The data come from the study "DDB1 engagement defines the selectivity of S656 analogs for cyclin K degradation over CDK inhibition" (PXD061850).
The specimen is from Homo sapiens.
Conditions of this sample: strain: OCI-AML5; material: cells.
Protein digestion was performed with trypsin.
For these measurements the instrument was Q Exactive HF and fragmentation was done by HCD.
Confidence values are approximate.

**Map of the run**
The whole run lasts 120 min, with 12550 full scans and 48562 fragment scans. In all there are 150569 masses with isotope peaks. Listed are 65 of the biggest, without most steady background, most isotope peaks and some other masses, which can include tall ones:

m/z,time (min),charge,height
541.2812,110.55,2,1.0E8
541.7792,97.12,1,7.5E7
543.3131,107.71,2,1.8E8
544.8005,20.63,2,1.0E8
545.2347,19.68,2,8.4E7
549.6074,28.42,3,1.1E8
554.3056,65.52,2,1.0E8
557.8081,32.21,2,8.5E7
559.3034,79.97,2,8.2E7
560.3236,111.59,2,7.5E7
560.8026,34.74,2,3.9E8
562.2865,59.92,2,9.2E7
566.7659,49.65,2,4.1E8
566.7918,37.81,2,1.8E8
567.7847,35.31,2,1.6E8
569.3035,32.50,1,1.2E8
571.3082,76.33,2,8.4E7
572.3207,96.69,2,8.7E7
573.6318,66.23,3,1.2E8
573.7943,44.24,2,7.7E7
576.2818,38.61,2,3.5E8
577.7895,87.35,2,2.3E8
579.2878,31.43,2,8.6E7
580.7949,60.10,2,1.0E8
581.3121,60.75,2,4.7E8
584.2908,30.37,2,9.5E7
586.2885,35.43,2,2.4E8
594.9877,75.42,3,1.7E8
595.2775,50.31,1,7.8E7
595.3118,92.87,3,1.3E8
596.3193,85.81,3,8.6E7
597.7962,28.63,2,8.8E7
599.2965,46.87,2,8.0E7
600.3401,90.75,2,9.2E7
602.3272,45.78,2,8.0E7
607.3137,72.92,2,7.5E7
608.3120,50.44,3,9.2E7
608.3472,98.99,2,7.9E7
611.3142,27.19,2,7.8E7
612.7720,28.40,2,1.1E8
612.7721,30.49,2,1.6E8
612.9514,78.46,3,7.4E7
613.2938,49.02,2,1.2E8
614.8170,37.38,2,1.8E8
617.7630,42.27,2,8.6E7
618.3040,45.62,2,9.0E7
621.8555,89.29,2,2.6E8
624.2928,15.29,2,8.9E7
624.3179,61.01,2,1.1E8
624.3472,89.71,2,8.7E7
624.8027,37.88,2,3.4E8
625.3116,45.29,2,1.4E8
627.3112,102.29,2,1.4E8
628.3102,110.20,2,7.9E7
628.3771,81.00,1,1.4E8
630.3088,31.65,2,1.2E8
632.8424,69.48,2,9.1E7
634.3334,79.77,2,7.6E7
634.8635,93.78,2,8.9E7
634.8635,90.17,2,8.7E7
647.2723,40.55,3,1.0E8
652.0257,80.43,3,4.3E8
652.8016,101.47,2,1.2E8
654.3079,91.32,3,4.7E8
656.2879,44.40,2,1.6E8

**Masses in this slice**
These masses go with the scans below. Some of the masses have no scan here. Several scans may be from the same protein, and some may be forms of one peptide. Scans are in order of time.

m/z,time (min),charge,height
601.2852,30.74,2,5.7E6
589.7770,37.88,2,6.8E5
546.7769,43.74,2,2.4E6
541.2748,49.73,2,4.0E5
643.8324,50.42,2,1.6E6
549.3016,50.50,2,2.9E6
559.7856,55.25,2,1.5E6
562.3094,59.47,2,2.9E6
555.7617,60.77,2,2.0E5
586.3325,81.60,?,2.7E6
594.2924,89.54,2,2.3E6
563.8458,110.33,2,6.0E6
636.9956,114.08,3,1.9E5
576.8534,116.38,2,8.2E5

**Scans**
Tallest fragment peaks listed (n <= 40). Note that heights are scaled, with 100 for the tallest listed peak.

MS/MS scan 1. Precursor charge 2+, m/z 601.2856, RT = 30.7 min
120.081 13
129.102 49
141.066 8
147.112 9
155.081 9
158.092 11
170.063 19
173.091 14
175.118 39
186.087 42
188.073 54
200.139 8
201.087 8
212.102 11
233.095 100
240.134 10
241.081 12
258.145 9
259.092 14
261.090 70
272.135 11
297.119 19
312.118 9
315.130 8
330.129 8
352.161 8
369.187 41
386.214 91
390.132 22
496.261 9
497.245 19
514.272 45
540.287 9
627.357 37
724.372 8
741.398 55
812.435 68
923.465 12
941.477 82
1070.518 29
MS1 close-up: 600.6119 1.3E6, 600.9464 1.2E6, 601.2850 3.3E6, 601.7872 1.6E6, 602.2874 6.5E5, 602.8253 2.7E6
Peaks accounted for:
* 175.118 = y1+ +R
* 386.214 = y3+ +PN
* 514.272 = y4+ +Q
* 627.357 = y5+ +I
* 741.398 = y6+ +N
* 812.435 = y7+ +A
* 941.477 = y8+ +E
* 1070.518 = y9+ +E
* 261.090 = b2+ +ME
* 390.132 = b3+ +E
* 158.092 = y1-NH3+
* 272.135 = y2-NH3+
* 369.187 = y3-NH3+
* 496.261 = y4-H2O+
* 497.245 = y4-NH3+
* 724.372 = y6-NH3+
* 923.465 = y8-H2O+
* 233.095 = a2+
* 173.091 = internal EA-CO
* 186.087 = internal AN
* 201.087 = internal EA
* 212.102 = internal PN
* 241.081 = internal EE-H2O
* 259.092 = internal EE
* 297.119 = internal EAN-H2O
* 312.118 = internal EEA-H2O
* 315.130 = internal EAN
* 330.129 = internal EEA
Likeliest peptide: MEEANIQPNR
Probability: 0.99
Protein: Leucine-rich PPR motif-containing protein, mitochondrial (LRPPRC, P42704)

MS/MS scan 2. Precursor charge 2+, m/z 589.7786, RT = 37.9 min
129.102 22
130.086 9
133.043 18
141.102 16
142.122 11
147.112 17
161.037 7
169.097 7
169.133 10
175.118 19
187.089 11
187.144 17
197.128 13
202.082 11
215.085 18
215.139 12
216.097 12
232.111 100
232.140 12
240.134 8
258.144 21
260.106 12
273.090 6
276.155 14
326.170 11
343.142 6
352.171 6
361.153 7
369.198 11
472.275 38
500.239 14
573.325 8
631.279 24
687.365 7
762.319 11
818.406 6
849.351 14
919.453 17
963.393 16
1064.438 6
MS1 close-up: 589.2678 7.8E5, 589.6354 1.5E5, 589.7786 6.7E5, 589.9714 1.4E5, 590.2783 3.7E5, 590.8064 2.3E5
Peaks accounted for:
* 147.112 = y1+ +K
* 276.155 = y2+ +E
* 472.275 = y4+ +PV
* 573.325 = y5+ +T
* 687.365 = y6+ +N
* 818.406 = y7+ +M
* 919.453 = y8+ +T
* 260.106 = b2+ +C(+57.02)V
* 361.153 = b3+ +T
* 129.102 = y1-H2O+
* 130.086 = y1-NH3+
* 258.144 = y2-H2O+
* 343.142 = b3-H2O+
* 133.043 = a1+
* 232.111 = a2+
* 169.133 = internal PV-CO
* 197.128 = internal PV
* 216.097 = internal NT
* 326.170 = internal PVE
Likeliest peptide: C(+57.02)VTMNTPVEK
Probability: 0.99
Protein: Leucine-rich PPR motif-containing protein, mitochondrial (LRPPRC, P42704)

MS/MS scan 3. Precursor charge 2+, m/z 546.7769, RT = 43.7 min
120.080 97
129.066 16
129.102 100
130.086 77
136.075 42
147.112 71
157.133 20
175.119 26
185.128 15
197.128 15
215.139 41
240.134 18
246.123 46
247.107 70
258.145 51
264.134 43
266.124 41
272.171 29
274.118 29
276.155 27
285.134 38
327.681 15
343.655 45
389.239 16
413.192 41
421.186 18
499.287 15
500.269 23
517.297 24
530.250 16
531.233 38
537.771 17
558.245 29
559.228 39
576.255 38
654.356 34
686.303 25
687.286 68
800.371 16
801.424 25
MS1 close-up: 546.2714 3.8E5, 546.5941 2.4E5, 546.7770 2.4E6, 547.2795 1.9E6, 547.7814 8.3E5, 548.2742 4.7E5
Peaks accounted for:
* 147.112 = y1+ +K
* 276.155 = y2+ +E
* 389.239 = y3+ +L
* 517.297 = y4+ +Q
* 654.356 = y5+ +H
* 327.681 = y5++
* 801.424 = y6+ +F
* 576.255 = b4+
* 129.102 = y1-H2O+
* 130.086 = y1-NH3+
* 258.145 = y2-H2O+
* 499.287 = y4-H2O+
* 500.269 = y4-NH3+
* 274.118 = b2-H2O+
* 421.186 = b3-H2O+
* 558.245 = b4-H2O+
* 559.228 = b4-NH3+
* 686.303 = b5-H2O+
* 687.286 = b5-NH3+
* 343.655 = b5-H2O++
* 800.371 = b6-NH3+
* 264.134 = a2+
* 537.771 = precursor-H2O++
* 266.124 = internal HQ
* 285.134 = internal FH
* 413.192 = internal FHQ
* 120.080 = immonium F
* 136.075 = immonium Y
Likeliest peptide: QYFHQLEK
Probability: 0.99
Protein: Leucine-rich PPR motif-containing protein, mitochondrial (LRPPRC, P42704)

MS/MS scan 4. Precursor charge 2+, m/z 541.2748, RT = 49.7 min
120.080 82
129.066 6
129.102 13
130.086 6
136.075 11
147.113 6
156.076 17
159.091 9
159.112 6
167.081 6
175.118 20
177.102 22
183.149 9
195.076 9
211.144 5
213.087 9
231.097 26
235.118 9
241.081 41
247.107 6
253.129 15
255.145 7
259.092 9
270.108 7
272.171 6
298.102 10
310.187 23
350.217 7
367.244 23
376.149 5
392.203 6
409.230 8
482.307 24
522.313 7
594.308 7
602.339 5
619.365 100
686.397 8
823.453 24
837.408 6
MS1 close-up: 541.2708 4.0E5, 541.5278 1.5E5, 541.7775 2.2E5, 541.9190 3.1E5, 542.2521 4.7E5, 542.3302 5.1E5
Peaks accounted for:
* 156.076 = y1+ +H
* 253.129 = y2+ +P
* 409.230 = y3+ +R
* 522.313 = y4+ +I
* 619.365 = y5+ +P
* 310.187 = y5++
* 823.453 = y7+ +GF
* 259.092 = b2+ +EE
* 235.118 = y2-H2O+
* 392.203 = y3-NH3+
* 602.339 = y5-NH3+
* 241.081 = b2-H2O+
* 298.102 = b3-H2O+
* 231.097 = a2+
* 183.149 = internal PI-CO
* 211.144 = internal PI
* 367.244 = internal PIR
* 120.080 = immonium F
Likeliest peptide: EEGFPIRPH
Probability: 0.99
Protein: Leucine-rich PPR motif-containing protein, mitochondrial (LRPPRC, P42704)

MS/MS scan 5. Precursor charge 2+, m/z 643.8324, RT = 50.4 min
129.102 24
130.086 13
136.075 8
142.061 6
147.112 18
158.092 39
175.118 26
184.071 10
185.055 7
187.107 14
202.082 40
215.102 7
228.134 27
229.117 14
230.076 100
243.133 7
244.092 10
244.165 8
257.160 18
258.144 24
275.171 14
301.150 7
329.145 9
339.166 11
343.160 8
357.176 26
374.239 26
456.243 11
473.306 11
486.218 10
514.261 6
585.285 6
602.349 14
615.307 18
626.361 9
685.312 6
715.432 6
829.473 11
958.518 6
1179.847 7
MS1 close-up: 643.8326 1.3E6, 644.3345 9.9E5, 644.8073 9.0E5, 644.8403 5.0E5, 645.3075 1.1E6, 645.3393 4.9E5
Peaks accounted for:
* 147.112 = y1+ +K
* 275.171 = y2+ +Q
* 374.239 = y3+ +V
* 473.306 = y4+ +V
* 602.349 = y5+ +E
* 715.432 = y6+ +I
* 829.473 = y7+ +N
* 958.518 = y8+ +E
* 230.076 = b2+ +(+57.02)-GD
* 329.145 = b3+ +V
* 685.312 = b6+ +ENI
* 129.102 = y1-H2O+
* 130.086 = y1-NH3+
* 257.160 = y2-H2O+
* 258.144 = y2-NH3+
* 202.082 = a2+
* 301.150 = a3+
* 187.107 = internal DV-CO
* 215.102 = internal DV
* 228.134 = internal NI
* 229.117 = internal VE
* 243.133 = internal IE
* 244.092 = internal EN
* 339.166 = internal ENI-H2O
* 343.160 = internal VEN
* 357.176 = internal ENI
* 456.243 = internal VENI
* 486.218 = internal ENIE
Likeliest peptide: (+57.02)-GDVENIEVVQK
Probability: 0.70
Protein: Leucine-rich PPR motif-containing protein, mitochondrial (LRPPRC, P42704), if the peptide is right

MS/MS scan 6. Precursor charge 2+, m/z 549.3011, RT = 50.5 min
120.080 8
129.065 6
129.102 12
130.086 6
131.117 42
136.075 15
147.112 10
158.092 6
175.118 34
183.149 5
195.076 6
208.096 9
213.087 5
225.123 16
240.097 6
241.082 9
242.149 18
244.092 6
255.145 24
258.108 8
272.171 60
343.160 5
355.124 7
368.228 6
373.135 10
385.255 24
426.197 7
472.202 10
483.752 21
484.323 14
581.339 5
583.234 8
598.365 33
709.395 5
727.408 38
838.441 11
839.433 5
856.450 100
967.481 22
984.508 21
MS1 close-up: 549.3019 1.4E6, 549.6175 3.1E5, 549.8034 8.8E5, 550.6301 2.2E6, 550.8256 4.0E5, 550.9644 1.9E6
Peaks accounted for:
* 175.118 = y1+ +R
* 272.171 = y2+ +P
* 385.255 = y3+ +I
* 484.323 = y4+ +V
* 598.365 = y5+ +N
* 727.408 = y6+ +E
* 856.450 = y7+ +E
* 984.508 = y8+ +Q
* 242.149 = b2+ +IQ
* 158.092 = y1-NH3+
* 255.145 = y2-NH3+
* 368.228 = y3-NH3+
* 581.339 = y5-NH3+
* 709.395 = y6-H2O+
* 838.441 = y7-H2O+
* 967.481 = y8-NH3+
* 483.752 = y8-H2O++
* 225.123 = b2-NH3+
* 240.097 = internal QE-H2O
* 244.092 = internal EN
* 258.108 = internal QE
* 343.160 = internal ENV
* 355.124 = internal EEN-H2O
* 373.135 = internal EEN
* 472.202 = internal EENV
Likeliest peptide: IQEENVIPR
Probability: 0.99
Protein: Leucine-rich PPR motif-containing protein, mitochondrial (LRPPRC, P42704)

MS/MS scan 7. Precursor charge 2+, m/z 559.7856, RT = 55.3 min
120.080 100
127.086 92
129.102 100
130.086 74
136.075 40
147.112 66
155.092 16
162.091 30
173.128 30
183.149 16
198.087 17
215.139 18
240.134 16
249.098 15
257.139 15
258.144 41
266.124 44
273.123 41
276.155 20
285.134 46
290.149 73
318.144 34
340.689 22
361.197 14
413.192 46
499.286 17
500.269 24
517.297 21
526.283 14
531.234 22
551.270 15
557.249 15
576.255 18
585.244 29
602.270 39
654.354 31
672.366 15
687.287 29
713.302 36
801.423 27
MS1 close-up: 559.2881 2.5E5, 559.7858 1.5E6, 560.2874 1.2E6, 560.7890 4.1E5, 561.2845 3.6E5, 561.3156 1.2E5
Against scan 3, this peptide measures about 26.02 Da heavier. Recurring here: that scan's y1+, y2+, y4+, y5+ and y6+. Moved by the same mass: scan 3's b4+ to 602.270.
Peaks accounted for:
* 147.112 = y1+ +K
* 276.155 = y2+ +E
* 517.297 = y4+ +QL
* 654.354 = y5+ +H
* 801.423 = y6+ +F
* 318.144 = b2+ +(+26.02)-QY
* 602.270 = b4+ +FH
* 129.102 = y1-H2O+
* 130.086 = y1-NH3+
* 258.144 = y2-H2O+
* 499.286 = y4-H2O+
* 500.269 = y4-NH3+
* 585.244 = b4-NH3+
* 713.302 = b5-NH3+
* 127.086 = a1+
* 290.149 = a2+
* 551.270 = precursor-NH3++
* 257.139 = internal FH-CO
* 266.124 = internal HQ
* 285.134 = internal FH
* 413.192 = internal FHQ
* 576.255 = internal YFHQ
* 120.080 = immonium F
* 136.075 = immonium Y
Likeliest peptide: (+26.02)-QYFHQLEK
Probability: 0.85
Protein: Leucine-rich PPR motif-containing protein, mitochondrial (LRPPRC, P42704)

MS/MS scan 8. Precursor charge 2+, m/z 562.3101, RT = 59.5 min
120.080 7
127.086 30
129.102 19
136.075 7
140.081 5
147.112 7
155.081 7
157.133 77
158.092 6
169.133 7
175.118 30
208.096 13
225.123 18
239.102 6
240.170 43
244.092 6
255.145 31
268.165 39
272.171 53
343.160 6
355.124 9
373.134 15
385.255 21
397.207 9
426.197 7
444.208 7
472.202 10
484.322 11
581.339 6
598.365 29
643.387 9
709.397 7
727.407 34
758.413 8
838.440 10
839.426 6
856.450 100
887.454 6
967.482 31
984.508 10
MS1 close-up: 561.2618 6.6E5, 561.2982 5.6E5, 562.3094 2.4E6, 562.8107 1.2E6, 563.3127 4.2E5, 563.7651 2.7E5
Against scan 6, this peptide measures about 26.02 Da heavier. Recurring here: scan 6's y1+, y2+, y3+, y4+, y5+, y6+, y7+ and y8+. Moved by the same mass: that scan's b2+ to 268.165.
Peaks accounted for:
* 175.118 = y1+ +R
* 272.171 = y2+ +P
* 385.255 = y3+ +I
* 484.322 = y4+ +V
* 598.365 = y5+ +N
* 727.407 = y6+ +E
* 856.450 = y7+ +E
* 984.508 = y8+ +Q
* 268.165 = b2+ +(+26.02)-IQ
* 397.207 = b3+ +E
* 158.092 = y1-NH3+
* 255.145 = y2-NH3+
* 581.339 = y5-NH3+
* 709.397 = y6-H2O+
* 838.440 = y7-H2O+
* 839.426 = y7-NH3+
* 967.482 = y8-NH3+
* 240.170 = a2+
* 244.092 = internal EN
* 343.160 = internal ENV
* 355.124 = internal EEN-H2O
* 373.134 = internal EEN
* 472.202 = internal EENV
Likeliest peptide: (+26.02)-IQEENVIPR
Probability: 0.85
Protein: Leucine-rich PPR motif-containing protein, mitochondrial (LRPPRC, P42704)

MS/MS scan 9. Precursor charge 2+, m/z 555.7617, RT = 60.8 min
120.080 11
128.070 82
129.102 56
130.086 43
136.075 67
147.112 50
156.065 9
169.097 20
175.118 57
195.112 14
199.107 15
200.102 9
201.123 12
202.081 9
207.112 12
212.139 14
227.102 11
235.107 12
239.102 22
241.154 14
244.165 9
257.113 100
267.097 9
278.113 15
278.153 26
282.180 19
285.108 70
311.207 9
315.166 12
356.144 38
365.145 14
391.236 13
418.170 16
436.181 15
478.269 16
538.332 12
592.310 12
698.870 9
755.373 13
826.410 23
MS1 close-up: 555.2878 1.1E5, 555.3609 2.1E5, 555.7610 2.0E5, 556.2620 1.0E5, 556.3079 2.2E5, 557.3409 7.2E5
Peaks accounted for:
* 147.112 = y1+ +K
* 278.153 = y2+ +M
* 391.236 = y3+ +L
* 478.269 = y4+ +S
* 592.310 = y5+ +N
* 755.373 = y6+ +Y
* 826.410 = y7+ +A
* 156.065 = b1+ +(+26.02)-E
* 285.108 = b2+ +E
* 356.144 = b3+ +A
* 129.102 = y1-H2O+
* 130.086 = y1-NH3+
* 267.097 = b2-H2O+
* 128.070 = a1+
* 257.113 = a2+
* 201.123 = internal SL
* 202.081 = internal NS
* 207.112 = internal AY-CO
* 235.107 = internal AY
* 278.113 = internal YN
* 315.166 = internal NSL
* 365.145 = internal YNS
* 436.181 = internal AYNS
* 136.075 = immonium Y
Likeliest peptide: (+26.02)-EEAYNSLMK
Probability: 0.90
Protein: Leucine-rich PPR motif-containing protein, mitochondrial (LRPPRC, P42704)

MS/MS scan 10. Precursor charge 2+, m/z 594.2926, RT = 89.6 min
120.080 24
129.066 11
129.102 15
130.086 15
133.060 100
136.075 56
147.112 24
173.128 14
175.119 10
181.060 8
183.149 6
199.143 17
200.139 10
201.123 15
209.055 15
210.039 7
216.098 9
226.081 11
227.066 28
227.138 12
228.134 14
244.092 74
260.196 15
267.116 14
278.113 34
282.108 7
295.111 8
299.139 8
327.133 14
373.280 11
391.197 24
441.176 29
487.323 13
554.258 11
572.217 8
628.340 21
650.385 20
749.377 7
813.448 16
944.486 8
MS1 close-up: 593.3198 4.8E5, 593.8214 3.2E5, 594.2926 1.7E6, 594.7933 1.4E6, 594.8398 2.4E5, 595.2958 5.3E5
Peaks accounted for:
* 147.112 = y1+ +K
* 260.196 = y2+ +L
* 373.280 = y3+ +L
* 487.323 = y4+ +N
* 650.385 = y5+ +Y
* 813.448 = y6+ +Y
* 944.486 = y7+ +M
* 244.092 = b2+ +DQ
* 129.102 = y1-H2O+
* 130.086 = y1-NH3+
* 226.081 = b2-H2O+
* 227.066 = b2-NH3+
* 216.098 = a2+
* 391.197 = internal YNL
* 441.176 = internal YYN
* 554.258 = internal YYNL
* 572.217 = internal MYYN
* 136.075 = immonium Y
Likeliest peptide: DQMYYNLLK
Probability: 0.99
Protein: Leucine-rich PPR motif-containing protein, mitochondrial (LRPPRC, P42704)

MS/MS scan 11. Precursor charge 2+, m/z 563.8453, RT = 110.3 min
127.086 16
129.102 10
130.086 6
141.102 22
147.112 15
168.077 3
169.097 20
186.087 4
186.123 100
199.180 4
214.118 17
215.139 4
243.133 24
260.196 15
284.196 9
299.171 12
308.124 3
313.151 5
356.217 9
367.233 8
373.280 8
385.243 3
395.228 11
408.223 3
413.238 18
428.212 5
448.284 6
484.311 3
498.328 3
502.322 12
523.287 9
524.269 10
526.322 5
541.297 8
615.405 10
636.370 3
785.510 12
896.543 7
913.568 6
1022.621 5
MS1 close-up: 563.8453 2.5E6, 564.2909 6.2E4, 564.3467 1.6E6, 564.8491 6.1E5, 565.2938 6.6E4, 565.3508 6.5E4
Peaks accounted for:
* 147.112 = y1+ +K
* 260.196 = y2+ +L
* 373.280 = y3+ +I
* 502.322 = y4+ +E
* 615.405 = y5+ +I
* 785.510 = y7+ +GI
* 913.568 = y8+ +Q
* 214.118 = b2+ +NV
* 129.102 = y1-H2O+
* 130.086 = y1-NH3+
* 484.311 = y4-H2O+
* 896.543 = y8-NH3+
* 448.284 = y8-H2O++
* 186.123 = a2+
* 186.087 = internal QG
* 215.139 = internal IE-CO
* 243.133 = internal IE
* 284.196 = internal GII
* 299.171 = internal QGI
* 356.217 = internal IIE
* 413.238 = internal GIIE
Likeliest peptide: NVQGIIEILK
Probability: 0.99
Protein: Leucine-rich PPR motif-containing protein, mitochondrial (LRPPRC, P42704)

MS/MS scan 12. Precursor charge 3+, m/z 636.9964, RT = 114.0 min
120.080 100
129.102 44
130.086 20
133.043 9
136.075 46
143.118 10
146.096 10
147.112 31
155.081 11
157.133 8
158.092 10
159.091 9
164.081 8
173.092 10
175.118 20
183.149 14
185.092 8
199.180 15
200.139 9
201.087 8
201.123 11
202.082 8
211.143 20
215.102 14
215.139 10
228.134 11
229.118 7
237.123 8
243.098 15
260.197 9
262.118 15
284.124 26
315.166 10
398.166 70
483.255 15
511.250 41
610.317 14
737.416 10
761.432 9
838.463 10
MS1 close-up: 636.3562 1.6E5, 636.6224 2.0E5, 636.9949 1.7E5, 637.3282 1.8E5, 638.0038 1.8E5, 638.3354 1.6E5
Peaks accounted for:
* 147.112 = y1+ +K
* 260.197 = y2+ +I
* 737.416 = y6+
* 838.463 = y7+ +T
* 284.124 = b2+ +(+26.02)-EQ
* 398.166 = b3+ +N
* 511.250 = b4+ +I
* 610.317 = b5+ +V
* 129.102 = y1-H2O+
* 130.086 = y1-NH3+
* 483.255 = a4+
* 173.092 = internal AE-CO
* 200.139 = internal NI-CO
* 201.087 = internal AE
* 202.082 = internal SN
* 228.134 = internal NI
* 262.118 = internal FN
* 315.166 = internal SNL
* 120.080 = immonium F
* 136.075 = immonium Y
Likeliest peptide: (+26.02)-EQNIVFNAETYSNLIK
Probability: 0.90
Protein: Leucine-rich PPR motif-containing protein, mitochondrial (LRPPRC, P42704)

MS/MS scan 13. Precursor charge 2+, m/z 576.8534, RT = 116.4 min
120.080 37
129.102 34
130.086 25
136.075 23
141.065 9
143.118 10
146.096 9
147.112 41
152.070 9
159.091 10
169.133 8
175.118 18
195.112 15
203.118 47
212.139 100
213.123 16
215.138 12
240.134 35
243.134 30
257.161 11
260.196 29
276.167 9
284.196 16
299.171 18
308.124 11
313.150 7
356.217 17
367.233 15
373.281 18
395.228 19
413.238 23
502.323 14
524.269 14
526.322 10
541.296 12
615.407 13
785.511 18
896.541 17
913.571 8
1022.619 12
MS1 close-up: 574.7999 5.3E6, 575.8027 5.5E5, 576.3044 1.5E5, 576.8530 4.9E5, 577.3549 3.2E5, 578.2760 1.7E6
Against scan 11, the neutral mass is about 26.02 Da heavier. Recurring here: that scan's y1+, y2+, y3+, y4+, y5+, y7+ and y8+. Shifted by that mass: that scan's b2+ to 240.134.
Peaks accounted for:
* 147.112 = y1+ +K
* 260.196 = y2+ +L
* 373.281 = y3+ +I
* 502.323 = y4+ +E
* 615.407 = y5+ +I
* 785.511 = y7+ +GI
* 913.571 = y8+ +Q
* 141.065 = b1+ +(+26.02)-N
* 240.134 = b2+ +V
* 129.102 = y1-H2O+
* 130.086 = y1-NH3+
* 896.541 = y8-NH3+
* 212.139 = a2+
* 215.138 = internal IE-CO
* 243.134 = internal IE
* 284.196 = internal GII
* 299.171 = internal QGI
* 356.217 = internal IIE
* 413.238 = internal GIIE
Likeliest peptide: (+26.02)-NVQGIIEILK
Probability: 0.85
Protein: Leucine-rich PPR motif-containing protein, mitochondrial (LRPPRC, P42704)

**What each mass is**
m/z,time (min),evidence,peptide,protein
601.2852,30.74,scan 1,MEEANIQPNR,LRPPRC
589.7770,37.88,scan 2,C(+57.02)VTMNTPVEK,LRPPRC
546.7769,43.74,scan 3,QYFHQLEK,LRPPRC
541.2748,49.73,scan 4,EEGFPIRPH,LRPPRC
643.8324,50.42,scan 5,(+57.02)-GDVENIEVVQK (uncertain),"LRPPRC, if the peptide is right"
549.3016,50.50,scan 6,IQEENVIPR,LRPPRC
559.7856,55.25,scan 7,(+26.02)-QYFHQLEK,LRPPRC
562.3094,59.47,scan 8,(+26.02)-IQEENVIPR,LRPPRC
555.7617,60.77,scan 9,(+26.02)-EEAYNSLMK,LRPPRC
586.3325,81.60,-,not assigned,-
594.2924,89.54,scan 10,DQMYYNLLK,LRPPRC
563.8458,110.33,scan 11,NVQGIIEILK,LRPPRC
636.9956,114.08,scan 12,(+26.02)-EQNIVFNAETYSNLIK,LRPPRC
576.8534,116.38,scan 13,(+26.02)-NVQGIIEILK,LRPPRC

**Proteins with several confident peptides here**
- Scans 1, 2, 3, 4, 6, 7, 8, 9, 10, 11, 12 and 13: 9 peptides of Leucine-rich PPR motif-containing protein, mitochondrial (LRPPRC, P42704). These scans cover residues 188-197, 380-389, 432-440, 454-463, 606-613, 955-963, 981-989, 1060-1075 and 1318-1326 of its 1394 residues. Scan 5 may belong here too.